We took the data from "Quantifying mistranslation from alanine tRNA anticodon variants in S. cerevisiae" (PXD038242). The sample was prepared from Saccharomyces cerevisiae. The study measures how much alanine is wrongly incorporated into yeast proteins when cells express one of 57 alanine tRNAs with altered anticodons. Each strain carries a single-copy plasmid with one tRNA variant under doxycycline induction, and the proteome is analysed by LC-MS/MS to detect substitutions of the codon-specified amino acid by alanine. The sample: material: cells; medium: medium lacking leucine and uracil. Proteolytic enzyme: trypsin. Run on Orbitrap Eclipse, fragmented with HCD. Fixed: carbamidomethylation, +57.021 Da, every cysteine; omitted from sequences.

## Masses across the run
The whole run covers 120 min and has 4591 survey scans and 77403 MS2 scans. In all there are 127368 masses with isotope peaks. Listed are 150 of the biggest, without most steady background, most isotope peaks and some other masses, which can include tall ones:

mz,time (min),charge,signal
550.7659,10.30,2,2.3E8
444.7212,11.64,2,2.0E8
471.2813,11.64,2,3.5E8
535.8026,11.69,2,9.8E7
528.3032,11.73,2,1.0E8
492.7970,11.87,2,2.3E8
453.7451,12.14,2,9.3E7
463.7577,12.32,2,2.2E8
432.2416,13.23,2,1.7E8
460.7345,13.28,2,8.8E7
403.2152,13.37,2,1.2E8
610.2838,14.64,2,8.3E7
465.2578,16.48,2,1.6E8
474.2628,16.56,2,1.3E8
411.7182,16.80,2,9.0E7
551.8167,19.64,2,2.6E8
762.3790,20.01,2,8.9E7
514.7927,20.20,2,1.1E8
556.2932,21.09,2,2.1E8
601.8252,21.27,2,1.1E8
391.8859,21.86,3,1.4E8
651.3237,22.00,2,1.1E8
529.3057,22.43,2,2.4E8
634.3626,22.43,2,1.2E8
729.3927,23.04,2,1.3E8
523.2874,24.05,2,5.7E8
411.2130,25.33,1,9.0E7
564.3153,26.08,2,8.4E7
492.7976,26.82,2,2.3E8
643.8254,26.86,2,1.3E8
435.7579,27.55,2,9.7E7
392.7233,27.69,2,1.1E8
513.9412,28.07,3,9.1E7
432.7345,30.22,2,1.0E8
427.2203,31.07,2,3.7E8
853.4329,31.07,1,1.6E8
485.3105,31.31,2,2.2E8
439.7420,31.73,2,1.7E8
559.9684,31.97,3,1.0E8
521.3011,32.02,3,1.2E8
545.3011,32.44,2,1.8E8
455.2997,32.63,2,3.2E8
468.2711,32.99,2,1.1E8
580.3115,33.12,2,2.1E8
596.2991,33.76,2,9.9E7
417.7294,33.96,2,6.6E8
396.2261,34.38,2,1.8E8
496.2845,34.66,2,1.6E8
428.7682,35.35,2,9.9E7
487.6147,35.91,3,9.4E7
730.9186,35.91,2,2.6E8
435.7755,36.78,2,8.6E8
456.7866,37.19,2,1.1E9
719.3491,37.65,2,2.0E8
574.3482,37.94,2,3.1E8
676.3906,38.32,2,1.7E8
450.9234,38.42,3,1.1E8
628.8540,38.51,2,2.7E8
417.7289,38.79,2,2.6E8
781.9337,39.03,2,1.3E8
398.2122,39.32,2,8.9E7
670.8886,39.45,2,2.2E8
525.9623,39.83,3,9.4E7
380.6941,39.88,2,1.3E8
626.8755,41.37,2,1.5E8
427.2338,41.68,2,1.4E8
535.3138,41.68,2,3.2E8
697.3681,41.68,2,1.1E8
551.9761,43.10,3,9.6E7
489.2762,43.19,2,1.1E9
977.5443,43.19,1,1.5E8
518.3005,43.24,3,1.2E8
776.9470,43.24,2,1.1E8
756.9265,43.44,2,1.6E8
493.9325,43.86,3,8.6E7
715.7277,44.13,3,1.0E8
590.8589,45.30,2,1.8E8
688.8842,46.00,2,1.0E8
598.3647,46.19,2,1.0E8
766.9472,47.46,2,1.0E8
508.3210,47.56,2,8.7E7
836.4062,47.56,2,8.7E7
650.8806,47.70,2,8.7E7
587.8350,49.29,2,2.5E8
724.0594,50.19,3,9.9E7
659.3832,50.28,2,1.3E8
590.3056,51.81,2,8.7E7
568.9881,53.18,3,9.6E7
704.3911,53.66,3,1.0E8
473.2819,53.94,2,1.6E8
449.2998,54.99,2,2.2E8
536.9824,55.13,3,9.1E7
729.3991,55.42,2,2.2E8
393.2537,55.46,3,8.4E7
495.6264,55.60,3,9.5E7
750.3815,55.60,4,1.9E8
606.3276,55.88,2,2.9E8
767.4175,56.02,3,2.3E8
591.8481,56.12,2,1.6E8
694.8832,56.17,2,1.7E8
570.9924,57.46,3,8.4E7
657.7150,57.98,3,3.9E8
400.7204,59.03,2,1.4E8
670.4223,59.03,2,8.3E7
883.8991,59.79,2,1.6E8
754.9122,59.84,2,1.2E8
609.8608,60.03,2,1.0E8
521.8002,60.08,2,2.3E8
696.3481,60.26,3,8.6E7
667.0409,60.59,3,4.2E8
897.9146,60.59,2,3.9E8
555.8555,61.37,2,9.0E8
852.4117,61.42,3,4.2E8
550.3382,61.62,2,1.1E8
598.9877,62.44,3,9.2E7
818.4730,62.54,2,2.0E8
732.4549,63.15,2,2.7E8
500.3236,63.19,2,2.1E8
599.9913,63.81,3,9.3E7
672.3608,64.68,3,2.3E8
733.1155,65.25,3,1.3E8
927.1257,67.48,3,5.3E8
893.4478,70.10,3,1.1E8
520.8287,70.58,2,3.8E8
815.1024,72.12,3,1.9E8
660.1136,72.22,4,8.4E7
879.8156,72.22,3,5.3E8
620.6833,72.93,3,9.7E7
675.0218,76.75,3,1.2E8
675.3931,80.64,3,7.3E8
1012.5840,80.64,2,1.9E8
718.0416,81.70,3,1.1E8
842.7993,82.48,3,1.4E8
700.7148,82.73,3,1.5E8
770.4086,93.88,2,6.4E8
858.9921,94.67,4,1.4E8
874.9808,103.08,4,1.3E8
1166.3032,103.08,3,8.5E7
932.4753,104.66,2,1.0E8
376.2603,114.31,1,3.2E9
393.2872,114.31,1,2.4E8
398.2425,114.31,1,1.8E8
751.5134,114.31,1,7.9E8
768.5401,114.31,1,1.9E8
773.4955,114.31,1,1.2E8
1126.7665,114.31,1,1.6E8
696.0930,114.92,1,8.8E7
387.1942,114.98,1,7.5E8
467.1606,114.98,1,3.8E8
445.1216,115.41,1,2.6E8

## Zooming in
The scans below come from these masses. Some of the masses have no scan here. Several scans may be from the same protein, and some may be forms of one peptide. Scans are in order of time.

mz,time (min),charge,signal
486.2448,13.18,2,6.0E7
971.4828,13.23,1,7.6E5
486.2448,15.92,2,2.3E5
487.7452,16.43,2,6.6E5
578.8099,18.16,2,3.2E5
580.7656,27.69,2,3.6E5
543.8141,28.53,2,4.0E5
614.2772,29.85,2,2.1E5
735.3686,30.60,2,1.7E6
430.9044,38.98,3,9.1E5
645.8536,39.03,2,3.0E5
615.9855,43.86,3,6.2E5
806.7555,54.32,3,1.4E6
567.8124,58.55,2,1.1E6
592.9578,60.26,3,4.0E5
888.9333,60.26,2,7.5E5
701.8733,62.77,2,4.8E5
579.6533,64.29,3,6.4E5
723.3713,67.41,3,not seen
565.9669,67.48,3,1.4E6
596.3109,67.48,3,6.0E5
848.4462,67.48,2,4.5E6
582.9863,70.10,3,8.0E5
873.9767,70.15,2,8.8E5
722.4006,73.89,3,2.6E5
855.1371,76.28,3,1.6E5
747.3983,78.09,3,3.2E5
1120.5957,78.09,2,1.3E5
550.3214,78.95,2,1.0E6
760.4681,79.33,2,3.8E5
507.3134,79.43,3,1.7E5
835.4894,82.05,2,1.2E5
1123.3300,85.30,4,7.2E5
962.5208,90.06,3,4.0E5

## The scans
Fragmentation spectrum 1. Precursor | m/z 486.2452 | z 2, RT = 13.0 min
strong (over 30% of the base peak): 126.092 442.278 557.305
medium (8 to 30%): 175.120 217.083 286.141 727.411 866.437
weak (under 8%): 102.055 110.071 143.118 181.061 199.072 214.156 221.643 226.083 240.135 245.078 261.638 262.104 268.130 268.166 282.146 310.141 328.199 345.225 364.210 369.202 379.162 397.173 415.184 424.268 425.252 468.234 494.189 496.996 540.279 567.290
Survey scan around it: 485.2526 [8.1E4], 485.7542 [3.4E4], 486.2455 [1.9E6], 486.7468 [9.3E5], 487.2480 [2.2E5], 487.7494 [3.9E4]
Matches: {"DEDPAVK[Acetyl]R": "90%"}
Protein: Protein SPT2 (SPT2, P06843)
Peaks accounted for: E immonium (102.06); K(ac)-NH3 immonium (126.09); K(ac) immonium (143.12); y1 (175.12); a2 (217.08); b2 (245.08); internal-PAV (268.17); y2-NH3 (328.20); y2 (345.23); y6²⁺ (364.21); y6 (727.41)

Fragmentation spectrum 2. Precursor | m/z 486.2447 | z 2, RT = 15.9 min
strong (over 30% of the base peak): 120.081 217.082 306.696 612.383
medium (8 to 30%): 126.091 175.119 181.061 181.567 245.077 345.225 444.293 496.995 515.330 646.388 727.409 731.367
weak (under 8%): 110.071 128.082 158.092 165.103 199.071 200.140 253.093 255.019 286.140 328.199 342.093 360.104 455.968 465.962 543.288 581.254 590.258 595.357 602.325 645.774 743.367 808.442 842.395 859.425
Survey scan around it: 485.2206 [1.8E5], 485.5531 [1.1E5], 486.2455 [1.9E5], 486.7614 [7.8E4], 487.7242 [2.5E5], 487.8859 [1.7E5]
The same precursor as scan 1, but 3 min later. Shared peaks include scan 1's b2, y1, y2 and y6.
Matches: {"DEDPAVK[Acetyl]R": "99%"}
Protein: Protein SPT2 (SPT2, P06843)
Peaks accounted for: K(ac)-NH3 immonium (126.09); y1-NH3 (158.09); y1 (175.12); a2 (217.08); b2 (245.08); y5²⁺ (306.70); y2-NH3 (328.20); b3-H2O (342.09); y2 (345.23); b3 (360.10); y3 (444.29); y4 (515.33); y5-NH3 (595.36); y5 (612.38); y6 (727.41)

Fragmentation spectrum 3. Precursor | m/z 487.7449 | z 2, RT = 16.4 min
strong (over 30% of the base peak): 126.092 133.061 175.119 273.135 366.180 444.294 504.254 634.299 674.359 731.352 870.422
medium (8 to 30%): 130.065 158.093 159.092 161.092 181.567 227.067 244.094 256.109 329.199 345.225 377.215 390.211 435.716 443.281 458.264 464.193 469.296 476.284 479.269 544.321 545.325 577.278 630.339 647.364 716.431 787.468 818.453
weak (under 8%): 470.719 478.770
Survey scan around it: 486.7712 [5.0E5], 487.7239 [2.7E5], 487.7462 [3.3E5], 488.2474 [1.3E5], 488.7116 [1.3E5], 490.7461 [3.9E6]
Matches: {"NWK[Acetyl]NSQR": "99%"}
Protein: Choline kinase (CKI1, P20485)
Peaks accounted for: K(ac)-NH3 immonium (126.09); y1-NH3 (158.09); W immonium (159.09); y1 (175.12); a2 (273.14); y3 (390.21); y4 (504.25); y5 (674.36)

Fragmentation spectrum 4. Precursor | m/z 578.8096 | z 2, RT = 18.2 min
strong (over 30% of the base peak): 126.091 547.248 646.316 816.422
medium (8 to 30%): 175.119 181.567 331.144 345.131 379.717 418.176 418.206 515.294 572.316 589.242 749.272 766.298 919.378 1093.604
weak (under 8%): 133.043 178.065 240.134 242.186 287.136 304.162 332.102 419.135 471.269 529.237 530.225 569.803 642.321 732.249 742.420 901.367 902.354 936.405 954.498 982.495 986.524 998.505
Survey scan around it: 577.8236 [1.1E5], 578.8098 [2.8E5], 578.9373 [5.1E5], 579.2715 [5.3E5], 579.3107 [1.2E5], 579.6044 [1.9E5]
Matches: {"[Acetyl]-VQESRPGSVR": "40%"}
Protein: Choline kinase (CKI1, P20485), if the peptide is right
Peaks accounted for: y1 (175.12); y7²⁺ (379.72); y5 (515.29); precursor-H2O²⁺ (569.80); b5 (642.32); a9 (954.50); b9 (982.50); y9-NH3 (998.51)

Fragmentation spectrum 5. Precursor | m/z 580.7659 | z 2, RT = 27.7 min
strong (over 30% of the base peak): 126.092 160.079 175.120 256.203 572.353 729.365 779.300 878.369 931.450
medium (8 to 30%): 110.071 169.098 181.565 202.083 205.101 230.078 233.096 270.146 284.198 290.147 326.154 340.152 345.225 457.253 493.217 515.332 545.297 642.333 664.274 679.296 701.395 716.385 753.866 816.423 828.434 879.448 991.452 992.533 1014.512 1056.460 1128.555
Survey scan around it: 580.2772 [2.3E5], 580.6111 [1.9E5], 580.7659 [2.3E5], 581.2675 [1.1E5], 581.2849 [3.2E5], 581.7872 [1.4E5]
Matches: {"NDDDEGGLGIR": "99%"}
Protein: Protein SPT2 (SPT2, P06843)
Peaks accounted for: y1 (175.12); a2 (202.08); b2 (230.08); internal-LGI (284.20); y3 (345.23); y5 (515.33); y6 (572.35); y7 (701.40); y8 (816.42); y9 (931.45)

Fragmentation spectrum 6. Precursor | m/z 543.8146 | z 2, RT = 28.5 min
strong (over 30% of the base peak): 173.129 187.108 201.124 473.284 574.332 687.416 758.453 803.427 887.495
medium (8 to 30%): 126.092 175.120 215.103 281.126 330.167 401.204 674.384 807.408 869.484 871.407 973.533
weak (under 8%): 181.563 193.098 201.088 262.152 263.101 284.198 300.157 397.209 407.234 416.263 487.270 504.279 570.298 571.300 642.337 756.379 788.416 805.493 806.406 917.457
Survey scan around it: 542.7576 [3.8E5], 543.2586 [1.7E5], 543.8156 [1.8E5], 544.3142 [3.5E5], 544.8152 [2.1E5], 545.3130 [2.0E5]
Matches: {"LK[Acetyl]EK[Acetyl]LESR": "40%"}
Protein: Protein SPT2 (SPT2, P06843), if the peptide is right
Peaks accounted for: K(ac)-NH3 immonium (126.09); y1 (175.12); y2 (262.15); b2 (284.20); y7²⁺ (487.27); y4 (504.28); y5 (674.38); y6 (803.43); y7 (973.53)

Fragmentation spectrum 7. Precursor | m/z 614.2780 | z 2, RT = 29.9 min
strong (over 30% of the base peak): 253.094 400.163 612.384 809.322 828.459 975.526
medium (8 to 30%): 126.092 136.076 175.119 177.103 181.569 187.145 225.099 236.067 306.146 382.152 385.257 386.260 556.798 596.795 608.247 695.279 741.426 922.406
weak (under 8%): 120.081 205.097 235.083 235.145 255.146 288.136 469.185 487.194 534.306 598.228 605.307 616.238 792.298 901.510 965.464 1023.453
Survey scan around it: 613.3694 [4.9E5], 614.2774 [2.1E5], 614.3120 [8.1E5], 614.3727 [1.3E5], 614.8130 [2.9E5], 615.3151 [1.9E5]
Matches: {"GFTLNSGECSR": "99%"}
Protein: Protein STE5 (STE5, P32917)
Peaks accounted for: F immonium (120.08); y1 (175.12); a2 (177.10); b2 (205.10); b3-H2O (288.14); b3 (306.15); y5 (608.25); y6 (695.28); y7-NH3 (792.30); y7 (809.32); y8 (922.41); y9 (1023.45)

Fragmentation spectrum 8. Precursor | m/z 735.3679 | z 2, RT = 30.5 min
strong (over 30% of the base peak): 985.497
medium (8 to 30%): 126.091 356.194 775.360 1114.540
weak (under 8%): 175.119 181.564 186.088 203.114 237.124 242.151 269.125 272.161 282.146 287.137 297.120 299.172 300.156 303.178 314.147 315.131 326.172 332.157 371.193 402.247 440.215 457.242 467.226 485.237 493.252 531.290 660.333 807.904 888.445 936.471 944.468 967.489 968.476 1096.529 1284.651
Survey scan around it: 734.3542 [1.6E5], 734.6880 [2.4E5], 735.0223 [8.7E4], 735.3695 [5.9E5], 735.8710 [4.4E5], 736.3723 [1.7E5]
Matches: {"GGAK[Acetyl]EPIDEEVQR": "99%"}
Protein: Choline kinase (CKI1, P20485)
Peaks accounted for: K(ac)-NH3 immonium (126.09); y1 (175.12); b3 (186.09); internal-AK[Acetyl] (242.15); internal-K[Acetyl]E-CO (272.16); internal-K[Acetyl]E-H2O (282.15); internal-GAK[Acetyl] (299.17); internal-K[Acetyl]E (300.16); y2 (303.18); internal-PID (326.17); b4 (356.19); internal-AK[Acetyl]E (371.19); y3 (402.25); a5 (457.24); b5-H2O (467.23); b5 (485.24); y8²⁺ (493.25); y4 (531.29); y5 (660.33); y6 (775.36); y7 (888.45); y8-H2O (967.49); y8-NH3 (968.48); y8 (985.50); y9-H2O (1096.53); y9 (1114.54); y10 (1284.65)

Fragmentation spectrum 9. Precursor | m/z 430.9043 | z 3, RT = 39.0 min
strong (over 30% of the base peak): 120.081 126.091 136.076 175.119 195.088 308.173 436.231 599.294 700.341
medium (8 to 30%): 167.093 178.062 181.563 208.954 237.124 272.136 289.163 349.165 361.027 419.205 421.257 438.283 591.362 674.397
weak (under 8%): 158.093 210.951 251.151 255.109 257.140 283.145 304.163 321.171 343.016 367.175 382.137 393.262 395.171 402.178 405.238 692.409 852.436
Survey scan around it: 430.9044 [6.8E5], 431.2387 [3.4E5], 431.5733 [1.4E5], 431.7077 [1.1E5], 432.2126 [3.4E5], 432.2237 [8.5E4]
Matches: {"GHIIK[Acetyl]TYFNR": "99%"}
Protein: Probable oxidoreductase AIM17 (AIM17, P23180)
Peaks accounted for: F immonium (120.08); K(ac)-NH3 immonium (126.09); Y immonium (136.08); y1-NH3 (158.09); a2 (167.09); y1 (175.12); b2 (195.09); internal-HI (251.15); y2-NH3 (272.14); y2 (289.16); b3 (308.17); a4 (393.26); y3-NH3 (419.21); b4 (421.26); y3 (436.23); b5 (591.36); y4 (599.29); b6-H2O (674.40); b6 (692.41); y5 (700.34); y6-H2O (852.44)

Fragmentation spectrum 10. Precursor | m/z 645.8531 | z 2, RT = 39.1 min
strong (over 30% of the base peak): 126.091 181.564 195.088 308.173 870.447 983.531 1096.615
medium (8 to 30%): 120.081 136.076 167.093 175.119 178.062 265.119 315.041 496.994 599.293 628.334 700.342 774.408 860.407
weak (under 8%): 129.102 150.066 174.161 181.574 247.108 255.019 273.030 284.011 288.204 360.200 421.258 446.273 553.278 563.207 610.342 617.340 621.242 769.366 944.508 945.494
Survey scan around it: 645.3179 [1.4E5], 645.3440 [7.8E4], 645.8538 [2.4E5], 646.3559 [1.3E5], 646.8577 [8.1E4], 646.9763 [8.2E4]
The same neutral mass as scan 9, in a different charge state and at about the same time. The peaks in common include scan 9's b2, b3, b4, y1, y4 and y5.
Matches: {"GHIIK[Acetyl]TYFNR": "99%"}
Protein: Probable oxidoreductase AIM17 (AIM17, P23180)
Peaks accounted for: F immonium (120.08); K(ac)-NH3 immonium (126.09); Y immonium (136.08); a2 (167.09); y1 (175.12); b2 (195.09); internal-TY-H2O (247.11); internal-TY (265.12); b3 (308.17); b4 (421.26); y4 (599.29); y9²⁺ (617.34); y5 (700.34); y6 (870.45); y7 (983.53); y8 (1096.62)

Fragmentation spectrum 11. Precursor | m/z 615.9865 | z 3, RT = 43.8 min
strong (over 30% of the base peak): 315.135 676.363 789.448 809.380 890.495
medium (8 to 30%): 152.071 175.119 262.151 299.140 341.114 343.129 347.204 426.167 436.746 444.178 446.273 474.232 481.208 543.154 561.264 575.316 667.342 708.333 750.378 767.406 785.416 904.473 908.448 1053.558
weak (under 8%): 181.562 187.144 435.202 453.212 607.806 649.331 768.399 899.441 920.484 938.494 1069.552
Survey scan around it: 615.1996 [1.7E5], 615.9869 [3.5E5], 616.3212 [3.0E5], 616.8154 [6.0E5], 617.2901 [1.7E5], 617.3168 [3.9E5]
Matches: {"VHESTITK[Acetyl]VTFSPDSR": "99%"}
Protein: Putative guanine nucleotide-exchange factor SED4 (SED4, P25365)
Peaks accounted for: y1 (175.12); y2 (262.15); b4-H2O (435.20); b4 (453.21); y4 (474.23); y5 (561.26); b6-H2O (649.33); b6 (667.34); y6 (708.33); b7-H2O (750.38); y7 (809.38); y8 (908.45); b8-H2O (920.48); b8 (938.49)

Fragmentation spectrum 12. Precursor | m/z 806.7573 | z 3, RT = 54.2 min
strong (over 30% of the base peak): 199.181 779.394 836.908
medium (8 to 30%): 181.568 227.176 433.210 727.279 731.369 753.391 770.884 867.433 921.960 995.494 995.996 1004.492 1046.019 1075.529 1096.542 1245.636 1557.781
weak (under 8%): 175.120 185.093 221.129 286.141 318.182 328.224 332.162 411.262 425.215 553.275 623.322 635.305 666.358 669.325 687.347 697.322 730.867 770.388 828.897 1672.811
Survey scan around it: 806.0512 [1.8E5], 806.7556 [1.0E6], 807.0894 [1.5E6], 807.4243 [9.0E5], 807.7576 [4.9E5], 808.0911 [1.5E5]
Matches: {"ILTTFK[Acetyl]DPSQK[Acetyl]AHNSLQSYR": "90%"}
Protein: NET1-associated nuclear protein 1 (NAN1, Q02931)
Peaks accounted for: y1 (175.12); internal-PS (185.09); a2 (199.18); b2 (227.18); internal-K[Acetyl]D (286.14); internal-FK[Acetyl] (318.18); b3 (328.22); b4-H2O (411.26); y3 (425.22); internal-FK[Acetyl]D (433.21); y4 (553.28); y10²⁺ (623.32); y5 (666.36); y11²⁺ (687.35); y12²⁺ (730.87); y18³⁺ (731.37); y6 (753.39); y13-H2O²⁺ (770.39); y13-NH3²⁺ (770.88); y13²⁺ (779.39); y14²⁺ (836.91); y7 (867.43); y15²⁺ (921.96); y16²⁺ (995.49); y16²⁺ isotope (996.00); y8 (1004.49); y17²⁺ (1046.02); y9 (1075.53); y18²⁺ (1096.54); y10 (1245.64); y13 (1557.78); y14 (1672.81)

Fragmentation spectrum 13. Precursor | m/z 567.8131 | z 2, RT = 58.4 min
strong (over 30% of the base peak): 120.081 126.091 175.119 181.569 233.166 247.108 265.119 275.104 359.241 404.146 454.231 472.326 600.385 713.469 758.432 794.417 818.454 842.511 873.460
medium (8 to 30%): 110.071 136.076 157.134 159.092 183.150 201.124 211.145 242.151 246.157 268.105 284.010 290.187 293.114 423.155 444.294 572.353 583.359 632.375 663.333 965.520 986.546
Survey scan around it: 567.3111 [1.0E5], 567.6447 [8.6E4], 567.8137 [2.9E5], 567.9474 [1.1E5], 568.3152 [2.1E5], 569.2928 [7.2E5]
Matches: {"EYELQILAR": "99%"}
Protein: Choline kinase (CKI1, P20485)
Peaks accounted for: Y immonium (136.08); y1 (175.12); internal-LQ (242.15); y2 (246.16); a2 (265.12); b2-H2O (275.10); b2 (293.11); y3 (359.24); b3-H2O (404.15); y4 (472.33); y5-NH3 (583.36); y5 (600.39); y6 (713.47); y7 (842.51)

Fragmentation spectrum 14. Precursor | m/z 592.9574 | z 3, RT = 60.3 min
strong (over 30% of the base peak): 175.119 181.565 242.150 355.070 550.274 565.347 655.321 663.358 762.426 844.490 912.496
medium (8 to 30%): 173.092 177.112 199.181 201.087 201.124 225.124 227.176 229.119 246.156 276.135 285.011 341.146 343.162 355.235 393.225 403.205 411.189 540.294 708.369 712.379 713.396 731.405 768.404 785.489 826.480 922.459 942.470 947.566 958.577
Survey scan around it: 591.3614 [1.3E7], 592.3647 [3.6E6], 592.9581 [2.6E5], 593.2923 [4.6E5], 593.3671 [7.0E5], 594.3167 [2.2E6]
Matches: {"LQLPENCCVIFNNR": "99%"}
Protein: Probable oxidoreductase AIM17 (AIM17, P23180)
Peaks accounted for: y1 (175.12); b2-NH3 (225.12); b2 (242.15); internal-PEN (341.15); b3 (355.24); y3 (403.21); y4 (550.27); y5 (663.36); y6 (762.43); y7 (922.46)

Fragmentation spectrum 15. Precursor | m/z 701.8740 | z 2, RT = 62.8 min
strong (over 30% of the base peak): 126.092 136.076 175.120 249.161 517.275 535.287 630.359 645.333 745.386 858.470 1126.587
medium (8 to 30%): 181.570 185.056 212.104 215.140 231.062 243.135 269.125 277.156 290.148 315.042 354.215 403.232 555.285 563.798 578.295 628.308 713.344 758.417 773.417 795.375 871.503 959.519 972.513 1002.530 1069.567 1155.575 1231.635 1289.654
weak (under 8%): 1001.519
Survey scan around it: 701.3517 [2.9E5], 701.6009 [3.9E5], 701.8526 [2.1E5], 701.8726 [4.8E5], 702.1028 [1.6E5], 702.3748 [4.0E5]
Matches: {"IYGPNIDNIIDR": "99%"}
Protein: Choline kinase (CKI1, P20485)
Peaks accounted for: Y immonium (136.08); y1 (175.12); internal-PN (212.10); a2 (249.16); internal-GPN (269.13); b2 (277.16); y2 (290.15); y3 (403.23); y9²⁺ (535.29); y10-NH3²⁺ (555.29); y10²⁺ (563.80); y5 (630.36); y11²⁺ (645.33); y6 (745.39); y7 (858.47); y8 (972.51); y9 (1069.57); y10 (1126.59); y11 (1289.65)

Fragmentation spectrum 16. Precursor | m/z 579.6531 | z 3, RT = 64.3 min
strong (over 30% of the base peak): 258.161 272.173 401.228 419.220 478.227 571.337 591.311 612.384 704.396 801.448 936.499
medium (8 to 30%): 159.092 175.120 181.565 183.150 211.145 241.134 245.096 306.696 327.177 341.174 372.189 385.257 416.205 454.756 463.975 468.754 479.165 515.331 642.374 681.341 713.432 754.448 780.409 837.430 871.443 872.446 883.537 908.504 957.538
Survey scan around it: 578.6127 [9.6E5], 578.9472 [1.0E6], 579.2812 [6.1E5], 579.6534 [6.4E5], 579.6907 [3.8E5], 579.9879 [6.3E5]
Matches: {"MK[Acetyl]ELHVGVPLLSSER": "85%", "[Acetyl]-MKELHVGVPLLSSER": "15%"}
Localization is not certain.
Protein: Choline kinase (CKI1, P20485)
Peaks accounted for (first sequence): y1 (175.12); internal-PL-CO (183.15); internal-PL (211.15); b5²⁺ (341.17); y7²⁺ (401.23); b7²⁺ (419.22); b8²⁺ (468.75); y4 (478.23); y5 (591.31); b5 (681.34); y6 (704.40); b6 (780.41); y7 (801.45); b7 (837.43); a8 (908.50); b8 (936.50); y9 (957.54)

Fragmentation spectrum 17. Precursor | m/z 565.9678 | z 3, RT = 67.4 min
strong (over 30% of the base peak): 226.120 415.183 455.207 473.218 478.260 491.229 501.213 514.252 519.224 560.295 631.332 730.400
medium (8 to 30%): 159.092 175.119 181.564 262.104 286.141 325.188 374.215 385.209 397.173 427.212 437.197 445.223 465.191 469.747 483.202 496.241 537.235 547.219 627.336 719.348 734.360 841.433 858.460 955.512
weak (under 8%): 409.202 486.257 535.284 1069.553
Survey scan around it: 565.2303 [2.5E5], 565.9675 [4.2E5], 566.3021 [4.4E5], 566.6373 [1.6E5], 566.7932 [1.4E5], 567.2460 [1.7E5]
Matches: {"[Acetyl]-SDK[Acetyl]VINPQVAWAQR": "99%"}
Protein: Co-chaperone protein SBA1 (SBA1, P28707)
Peaks accounted for: W immonium (159.09); y1 (175.12); internal-PQ (226.12); internal-DK[Acetyl] (286.14); internal-INP (325.19); y3 (374.22); internal-DK[Acetyl]V (385.21); b3-H2O (397.17); b3 (415.18); y8-NH3²⁺ (469.75); y8²⁺ (478.26); a4 (486.26); b4-H2O (496.24); b4 (514.25); y9²⁺ (535.28); y4 (560.30); b5 (627.34); y5 (631.33); y6 (730.40); y7-NH3 (841.43); y7 (858.46); y8 (955.51); y9 (1069.55)

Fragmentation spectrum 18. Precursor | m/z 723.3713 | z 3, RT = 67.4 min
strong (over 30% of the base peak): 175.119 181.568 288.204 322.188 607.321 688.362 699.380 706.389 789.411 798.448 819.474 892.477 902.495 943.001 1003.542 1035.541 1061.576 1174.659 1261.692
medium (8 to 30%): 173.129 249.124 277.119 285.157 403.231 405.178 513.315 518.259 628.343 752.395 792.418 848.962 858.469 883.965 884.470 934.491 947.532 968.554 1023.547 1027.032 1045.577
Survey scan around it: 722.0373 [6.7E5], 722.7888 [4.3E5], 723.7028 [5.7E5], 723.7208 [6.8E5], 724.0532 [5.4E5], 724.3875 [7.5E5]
Matches: {"FEQFLENSK[Acetyl]TLTK[Acetyl]DDIR": "85%"}
Protein: Choline kinase (CKI1, P20485)
Peaks accounted for: y1 (175.12); a2 (249.12); b2 (277.12); y2 (288.20); y3 (403.23); b3 (405.18); y4 (518.26); y5 (688.36); y12²⁺ (752.40); y6 (789.41); y7 (902.50); y8 (1003.54)

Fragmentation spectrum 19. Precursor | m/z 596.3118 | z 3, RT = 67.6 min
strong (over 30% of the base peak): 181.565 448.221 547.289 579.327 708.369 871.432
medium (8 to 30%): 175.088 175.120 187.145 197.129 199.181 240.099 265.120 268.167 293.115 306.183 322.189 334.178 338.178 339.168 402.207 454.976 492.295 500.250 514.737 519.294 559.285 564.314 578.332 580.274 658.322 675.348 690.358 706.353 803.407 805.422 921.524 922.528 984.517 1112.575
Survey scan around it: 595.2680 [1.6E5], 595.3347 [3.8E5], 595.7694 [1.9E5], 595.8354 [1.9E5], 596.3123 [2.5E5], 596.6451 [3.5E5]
Matches: {"K[Acetyl]YNVQQLYESK[Acetyl]FR": "85%"}
Protein: tRNA acetyltransferase TAN1 (TAN1, P53072)
Peaks accounted for: y1 (175.12); internal-YE-CO (265.12); internal-YE (293.12); a2 (306.18); y2 (322.19); b2 (334.18); b5²⁺ (338.18); b6²⁺ (402.21); b3 (448.22); y3 (492.30); a4 (519.29); b4 (547.29); y4 (579.33); b5-NH3 (658.32); b5 (675.35); y5-H2O (690.36); y5 (708.37); b6 (803.41); y6 (871.43); y7 (984.52); y8 (1112.58)

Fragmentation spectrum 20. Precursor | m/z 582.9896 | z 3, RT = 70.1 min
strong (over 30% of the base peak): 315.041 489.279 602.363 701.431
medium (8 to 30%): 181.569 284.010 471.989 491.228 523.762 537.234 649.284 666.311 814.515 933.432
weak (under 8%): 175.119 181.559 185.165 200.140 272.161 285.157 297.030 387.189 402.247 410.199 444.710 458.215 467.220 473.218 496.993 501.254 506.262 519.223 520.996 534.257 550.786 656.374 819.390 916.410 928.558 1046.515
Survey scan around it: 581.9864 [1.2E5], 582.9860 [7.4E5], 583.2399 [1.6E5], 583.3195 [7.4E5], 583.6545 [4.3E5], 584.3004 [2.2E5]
Matches: {"K[Acetyl]TDFDK[Acetyl]NLVLSNIR": "70%", "[Acetyl]-KTDFDK[Acetyl]NLVLSNIR": "5%"}
Localization is not certain.
Protein: Putative guanine nucleotide-exchange factor SED4 (SED4, P25365), if the peptide is right
Peaks accounted for (first sequence): y1 (175.12); b2 (272.16); internal-K[Acetyl]N (285.16); b3 (387.19); y3 (402.25); b6²⁺ (410.20); b7-H2O²⁺ (458.22); b7²⁺ (467.22); y4 (489.28); a4 (506.26); b8²⁺ (523.76); b4 (534.26); y5 (602.36); b5 (649.28); y6 (701.43); y7 (814.52); b6 (819.39); b7-NH3 (916.41); y8 (928.56); b7 (933.43); b8 (1046.52)

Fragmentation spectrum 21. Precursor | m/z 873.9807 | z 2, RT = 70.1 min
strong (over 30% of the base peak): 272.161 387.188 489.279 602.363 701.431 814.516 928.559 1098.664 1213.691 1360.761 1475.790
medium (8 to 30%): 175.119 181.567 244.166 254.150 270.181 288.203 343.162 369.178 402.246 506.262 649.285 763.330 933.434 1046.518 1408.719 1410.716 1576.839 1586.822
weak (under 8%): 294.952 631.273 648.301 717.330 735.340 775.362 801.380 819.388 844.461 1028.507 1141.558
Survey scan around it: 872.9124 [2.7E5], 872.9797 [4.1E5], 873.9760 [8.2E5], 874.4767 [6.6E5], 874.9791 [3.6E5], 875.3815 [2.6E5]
Matches: {"K[Acetyl]TDFDK[Acetyl]NLVLSNIR": "80%", "[Acetyl]-KTDFDK[Acetyl]NLVLSNIR": "10%"}
Localization is not certain.
Protein: Putative guanine nucleotide-exchange factor SED4 (SED4, P25365)
Peaks accounted for (first sequence): y1 (175.12); a2 (244.17); b2-H2O (254.15); b2 (272.16); y2 (288.20); b3-H2O (369.18); b3 (387.19); y3 (402.25); y4 (489.28); y5 (602.36); b5-H2O (631.27); b5 (649.29); y6 (701.43); b6-H2O (801.38); y7 (814.52); b6 (819.39); y8 (928.56); b7 (933.43); b8-H2O (1028.51); b8 (1046.52); y9 (1098.66); y10 (1213.69); y11 (1360.76); y12 (1475.79); y13 (1576.84)

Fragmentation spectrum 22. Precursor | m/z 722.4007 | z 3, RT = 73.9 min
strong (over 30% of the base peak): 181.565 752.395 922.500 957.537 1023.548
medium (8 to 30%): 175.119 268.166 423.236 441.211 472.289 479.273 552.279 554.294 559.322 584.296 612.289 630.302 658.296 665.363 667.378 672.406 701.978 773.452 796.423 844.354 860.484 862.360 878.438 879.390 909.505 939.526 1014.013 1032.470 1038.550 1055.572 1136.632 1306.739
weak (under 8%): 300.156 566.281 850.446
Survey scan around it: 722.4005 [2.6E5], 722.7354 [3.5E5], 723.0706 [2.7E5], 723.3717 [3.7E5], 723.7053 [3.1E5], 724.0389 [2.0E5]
Matches: {"TPNQIIELEK[Acetyl]PSTLSPLSR": "99%"}
Protein: Protein STE5 (STE5, P32917)
Peaks accounted for: y1 (175.12); internal-K[Acetyl]P (268.17); internal-EK[Acetyl] (300.16); b4 (441.21); y4 (472.29); y9²⁺ (479.27); b5 (554.29); y5 (559.32); b6 (667.38); y6 (672.41); y7 (773.45); b7 (796.42); y8 (860.48); b8 (909.51); y9-H2O (939.53); y9 (957.54); b9 (1038.55)

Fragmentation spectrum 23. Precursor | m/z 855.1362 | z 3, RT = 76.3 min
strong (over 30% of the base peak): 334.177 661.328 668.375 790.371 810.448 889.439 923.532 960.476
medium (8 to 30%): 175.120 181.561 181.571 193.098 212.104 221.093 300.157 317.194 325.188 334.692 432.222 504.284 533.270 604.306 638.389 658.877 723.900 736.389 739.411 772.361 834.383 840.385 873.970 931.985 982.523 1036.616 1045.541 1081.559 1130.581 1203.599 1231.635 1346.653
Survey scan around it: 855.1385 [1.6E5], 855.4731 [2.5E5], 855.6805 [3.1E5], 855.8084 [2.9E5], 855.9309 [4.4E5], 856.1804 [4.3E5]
Matches: {"QTIYSQAPSLNPNLILAAPPK[Acetyl]ER": "90%"}
Protein: Protein STE5 (STE5, P32917)
Peaks accounted for: y1 (175.12); b2-H2O (212.10); b3-H2O (325.19); y5²⁺ (334.69); y5 (668.38); y6 (739.41); y7 (810.45); b8 (889.44); y8 (923.53); y9 (1036.62); b11 (1203.60)

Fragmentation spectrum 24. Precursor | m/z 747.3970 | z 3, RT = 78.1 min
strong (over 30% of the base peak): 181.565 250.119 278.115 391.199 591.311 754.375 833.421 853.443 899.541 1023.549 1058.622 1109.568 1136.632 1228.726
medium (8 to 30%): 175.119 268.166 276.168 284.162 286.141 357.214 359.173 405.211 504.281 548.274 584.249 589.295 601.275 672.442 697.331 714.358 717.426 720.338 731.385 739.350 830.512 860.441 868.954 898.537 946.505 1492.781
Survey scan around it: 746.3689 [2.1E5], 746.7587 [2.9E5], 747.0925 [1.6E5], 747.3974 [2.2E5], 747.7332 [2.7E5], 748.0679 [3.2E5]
Matches: {"NYIIPFNNQIK[Acetyl]VYSVETR": "99%"}
Protein: NET1-associated nuclear protein 1 (NAN1, Q02931)
Peaks accounted for: y1 (175.12); a2 (250.12); y2 (276.17); b2 (278.12); internal-PFN (359.17); b3 (391.20); y3 (405.21); b4 (504.28); y5 (591.31); internal-PFNNQ (601.28); internal-PFNNQI (714.36); b6-NH3 (731.39); y6 (754.38); y7 (853.44); b14-NH3²⁺ (860.44); b14²⁺ (868.95); y8 (1023.55); y9 (1136.63); y12 (1492.78)

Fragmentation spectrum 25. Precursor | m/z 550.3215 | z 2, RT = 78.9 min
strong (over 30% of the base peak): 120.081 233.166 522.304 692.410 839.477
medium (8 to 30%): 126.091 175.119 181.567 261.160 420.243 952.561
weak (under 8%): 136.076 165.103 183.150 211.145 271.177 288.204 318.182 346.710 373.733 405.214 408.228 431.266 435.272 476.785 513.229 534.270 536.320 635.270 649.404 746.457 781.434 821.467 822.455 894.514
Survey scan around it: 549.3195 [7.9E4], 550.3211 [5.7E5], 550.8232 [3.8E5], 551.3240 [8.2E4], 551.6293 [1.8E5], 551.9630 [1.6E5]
Matches: {"FLFK[Acetyl]SFIR": "99%"}
Protein: Probable oxidoreductase AIM17 (AIM17, P23180)
Peaks accounted for: F immonium (120.08); K(ac)-NH3 immonium (126.09); y1 (175.12); a2 (233.17); b2 (261.16); y2-NH3 (271.18); y2 (288.20); internal-FK[Acetyl] (318.18); y5²⁺ (346.71); internal-FK[Acetyl]S (405.21); b3 (408.23); y6²⁺ (420.24); internal-LFK[Acetyl] (431.27); y3 (435.27); y7²⁺ (476.79); y4 (522.30); y5 (692.41); y6-H2O (821.47); y6-NH3 (822.46); y6 (839.48); y7 (952.56)

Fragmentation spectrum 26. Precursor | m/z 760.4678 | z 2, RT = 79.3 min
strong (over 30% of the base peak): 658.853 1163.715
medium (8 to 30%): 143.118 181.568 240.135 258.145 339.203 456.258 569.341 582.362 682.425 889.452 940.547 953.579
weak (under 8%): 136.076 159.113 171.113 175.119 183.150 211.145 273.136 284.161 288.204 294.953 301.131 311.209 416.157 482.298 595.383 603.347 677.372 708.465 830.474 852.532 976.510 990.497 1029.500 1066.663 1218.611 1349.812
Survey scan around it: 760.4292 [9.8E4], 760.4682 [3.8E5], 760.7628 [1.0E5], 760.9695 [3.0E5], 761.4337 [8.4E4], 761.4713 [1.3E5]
Matches: {"GISVPITK[Acetyl]ILPSPR": "99%"}
Protein: NET1-associated nuclear protein 1 (NAN1, Q02931)
Peaks accounted for: a2 (143.12); b2 (171.11); y1 (175.12); internal-PI-CO (183.15); internal-PI (211.15); b3-H2O (240.14); b3 (258.15); internal-SVP (284.16); b4-H2O (339.20); y4 (456.26); internal-PITK[Acetyl] (482.30); y5 (569.34); y10²⁺ (582.36); internal-PITK[Acetyl]I (595.38); y6 (682.43); internal-PITK[Acetyl]IL (708.47); y7 (852.53); y8 (953.58); y9 (1066.66); y10 (1163.72); y12 (1349.81)

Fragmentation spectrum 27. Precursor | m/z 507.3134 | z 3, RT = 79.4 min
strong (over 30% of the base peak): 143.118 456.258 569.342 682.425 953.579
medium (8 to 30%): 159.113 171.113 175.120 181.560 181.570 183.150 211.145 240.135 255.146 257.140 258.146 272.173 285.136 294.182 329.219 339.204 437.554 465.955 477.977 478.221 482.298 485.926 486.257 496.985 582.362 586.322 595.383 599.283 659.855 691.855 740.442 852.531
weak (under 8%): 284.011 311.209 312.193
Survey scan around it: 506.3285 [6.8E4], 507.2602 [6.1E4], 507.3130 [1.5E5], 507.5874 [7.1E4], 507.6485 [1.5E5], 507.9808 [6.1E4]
The same neutral mass as scan 26, at another charge and at about the same time. The peaks in common include that scan's b3, y1, y4, y5, y6, y7, y8 and y10²⁺.
Matches: {"GISVPITK[Acetyl]ILPSPR": "99%"}
Protein: NET1-associated nuclear protein 1 (NAN1, Q02931)
Peaks accounted for: a2 (143.12); b2 (171.11); y1 (175.12); internal-PI-CO (183.15); internal-PI (211.15); b3-H2O (240.14); y2-NH3 (255.15); b3 (258.15); y2 (272.17); internal-PIT-H2O (294.18); internal-PIT (312.19); b4-H2O (339.20); y4 (456.26); internal-PITK[Acetyl] (482.30); y5 (569.34); y10²⁺ (582.36); internal-PITK[Acetyl]I (595.38); y6 (682.43); y7 (852.53); y8 (953.58)

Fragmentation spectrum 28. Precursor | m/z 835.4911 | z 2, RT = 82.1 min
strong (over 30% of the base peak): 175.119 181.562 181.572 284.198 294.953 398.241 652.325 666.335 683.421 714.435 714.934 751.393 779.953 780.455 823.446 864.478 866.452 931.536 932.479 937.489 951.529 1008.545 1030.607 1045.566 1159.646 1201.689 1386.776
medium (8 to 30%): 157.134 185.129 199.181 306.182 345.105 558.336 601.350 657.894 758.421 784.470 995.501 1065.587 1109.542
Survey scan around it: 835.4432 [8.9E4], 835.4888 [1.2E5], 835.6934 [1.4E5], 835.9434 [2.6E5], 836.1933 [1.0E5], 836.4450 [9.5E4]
Matches: {"LK[Acetyl]NLEVFTPIANLR": "99%"}
Protein: Protein STE5 (STE5, P32917)
Peaks accounted for: y1 (175.12); b2 (284.20); b3 (398.24); y6 (683.42); y7 (784.47); y8 (931.54); y9 (1030.61); y10 (1159.65); y12 (1386.78)

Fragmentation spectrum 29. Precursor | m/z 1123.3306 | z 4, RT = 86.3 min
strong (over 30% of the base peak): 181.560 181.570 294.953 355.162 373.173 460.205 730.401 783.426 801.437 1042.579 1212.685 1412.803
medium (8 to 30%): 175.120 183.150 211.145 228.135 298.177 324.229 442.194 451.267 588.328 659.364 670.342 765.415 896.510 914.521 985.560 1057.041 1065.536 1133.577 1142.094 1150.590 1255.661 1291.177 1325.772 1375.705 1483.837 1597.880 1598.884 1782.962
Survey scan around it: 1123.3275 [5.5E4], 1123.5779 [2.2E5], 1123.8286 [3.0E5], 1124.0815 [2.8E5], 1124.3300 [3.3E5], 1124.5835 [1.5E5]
Matches: none found

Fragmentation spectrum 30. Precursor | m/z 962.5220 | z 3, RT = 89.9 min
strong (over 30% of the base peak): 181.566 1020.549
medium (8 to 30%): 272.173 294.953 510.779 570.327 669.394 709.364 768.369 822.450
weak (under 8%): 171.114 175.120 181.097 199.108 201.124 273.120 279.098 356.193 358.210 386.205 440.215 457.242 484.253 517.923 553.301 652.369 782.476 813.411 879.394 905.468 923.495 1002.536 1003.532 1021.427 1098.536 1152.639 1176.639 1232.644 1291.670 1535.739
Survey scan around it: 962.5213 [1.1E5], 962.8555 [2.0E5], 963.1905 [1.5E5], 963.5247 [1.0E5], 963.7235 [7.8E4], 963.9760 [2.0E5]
Matches: {"TGNIALVINQQLTDLDGVPTINYK[Acetyl]SR": "99%"}
Protein: NET1-associated nuclear protein 1 (NAN1, Q02931)
Peaks accounted for: internal-PT-CO (171.11); y1 (175.12); internal-PT-H2O (181.10); internal-PT (199.11); b3 (273.12); internal-INQ (356.19); a4 (358.21); b4 (386.21); b5-NH3 (440.22); b5 (457.24); internal-INQQ (484.25); y8²⁺ (510.78); b6-NH3 (553.30); b6 (570.33); b7-NH3 (652.37); b7 (669.39); y5 (709.36); b8 (782.48); y6 (822.45); y7 (923.50); y8-H2O (1002.54); y8-NH3 (1003.53); y8 (1020.55); b11 (1152.64); y10 (1176.64); y11 (1291.67)

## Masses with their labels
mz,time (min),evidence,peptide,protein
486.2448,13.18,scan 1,DEDPAVK[Acetyl]R,SPT2
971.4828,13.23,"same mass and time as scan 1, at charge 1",DEDPAVK[Acetyl]R,SPT2
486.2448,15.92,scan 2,DEDPAVK[Acetyl]R,SPT2
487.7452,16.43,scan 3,NWK[Acetyl]NSQR,CKI1
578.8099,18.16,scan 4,[Acetyl]-VQESRPGSVR (only a guess),"CKI1, if the peptide is right"
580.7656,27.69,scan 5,NDDDEGGLGIR,SPT2
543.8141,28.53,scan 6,LK[Acetyl]EK[Acetyl]LESR (only a guess),"SPT2, if the peptide is right"
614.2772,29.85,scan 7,GFTLNSGECSR,STE5
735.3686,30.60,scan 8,GGAK[Acetyl]EPIDEEVQR,CKI1
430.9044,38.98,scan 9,GHIIK[Acetyl]TYFNR,AIM17
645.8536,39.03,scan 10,GHIIK[Acetyl]TYFNR,AIM17
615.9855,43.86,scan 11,VHESTITK[Acetyl]VTFSPDSR,SED4
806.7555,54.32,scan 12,ILTTFK[Acetyl]DPSQK[Acetyl]AHNSLQSYR,NAN1
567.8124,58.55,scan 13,EYELQILAR,CKI1
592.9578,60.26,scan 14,LQLPENCCVIFNNR,AIM17
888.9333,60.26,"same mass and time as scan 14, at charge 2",LQLPENCCVIFNNR,AIM17
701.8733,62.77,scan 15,IYGPNIDNIIDR,CKI1
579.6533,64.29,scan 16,MK[Acetyl]ELHVGVPLLSSER (site uncertain),CKI1
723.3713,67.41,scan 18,FEQFLENSK[Acetyl]TLTK[Acetyl]DDIR,CKI1
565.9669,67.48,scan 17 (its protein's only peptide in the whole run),[Acetyl]-SDK[Acetyl]VINPQVAWAQR,SBA1 (rests on one peptide)
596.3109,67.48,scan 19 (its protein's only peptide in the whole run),K[Acetyl]YNVQQLYESK[Acetyl]FR,TAN1 (rests on one peptide)
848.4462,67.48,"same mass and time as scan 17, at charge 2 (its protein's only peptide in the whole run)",[Acetyl]-SDK[Acetyl]VINPQVAWAQR,SBA1 (rests on one peptide)
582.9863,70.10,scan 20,K[Acetyl]TDFDK[Acetyl]NLVLSNIR (uncertain),"SED4, if the peptide is right"
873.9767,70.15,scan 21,K[Acetyl]TDFDK[Acetyl]NLVLSNIR (site uncertain),SED4
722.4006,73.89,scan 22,TPNQIIELEK[Acetyl]PSTLSPLSR,STE5
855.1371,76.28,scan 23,QTIYSQAPSLNPNLILAAPPK[Acetyl]ER,STE5
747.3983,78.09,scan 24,NYIIPFNNQIK[Acetyl]VYSVETR,NAN1
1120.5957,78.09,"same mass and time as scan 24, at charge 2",NYIIPFNNQIK[Acetyl]VYSVETR,NAN1
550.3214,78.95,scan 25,FLFK[Acetyl]SFIR,AIM17
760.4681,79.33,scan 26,GISVPITK[Acetyl]ILPSPR,NAN1
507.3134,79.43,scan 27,GISVPITK[Acetyl]ILPSPR,NAN1
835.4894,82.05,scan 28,LK[Acetyl]NLEVFTPIANLR,STE5
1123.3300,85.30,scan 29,no label,-
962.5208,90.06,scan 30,TGNIALVINQQLTDLDGVPTINYK[Acetyl]SR,NAN1

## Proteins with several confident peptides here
- Scans 1, 2 and 5: 2 peptides of Protein SPT2 (SPT2, P06843). These scans cover residues 43-50 and 89-99 of its 333 residues. Scan 6 may belong here too.
- Scans 3, 8, 13, 15, 16 and 18: 6 peptides of Choline kinase (CKI1, P20485). These scans cover residues 176-196, 215-238, 243-257 and 451-463 of its 582 residues. Scan 4 may belong here too.
- Scans 7, 22, 23 and 28: 4 peptides of Protein STE5 (STE5, P32917). These scans cover residues 29-47, 292-314, 449-462 and 572-582 of its 917 residues.
- Scans 9, 10, 14 and 25: 3 peptides of Probable oxidoreductase AIM17 (AIM17, P23180). These scans cover residues 35-44, 386-393 and 411-424 of its 465 residues.
- Scans 11 and 21: 2 peptides of Putative guanine nucleotide-exchange factor SED4 (SED4, P25365). These scans cover residues 205-218 and 302-317 of its 1065 residues. Scan 20 may belong here too.
- Scans 12, 24, 26, 27 and 30: 4 peptides of NET1-associated nuclear protein 1 (NAN1, Q02931). These scans cover residues 43-60, 153-172, 552-565 and 717-742 of its 896 residues.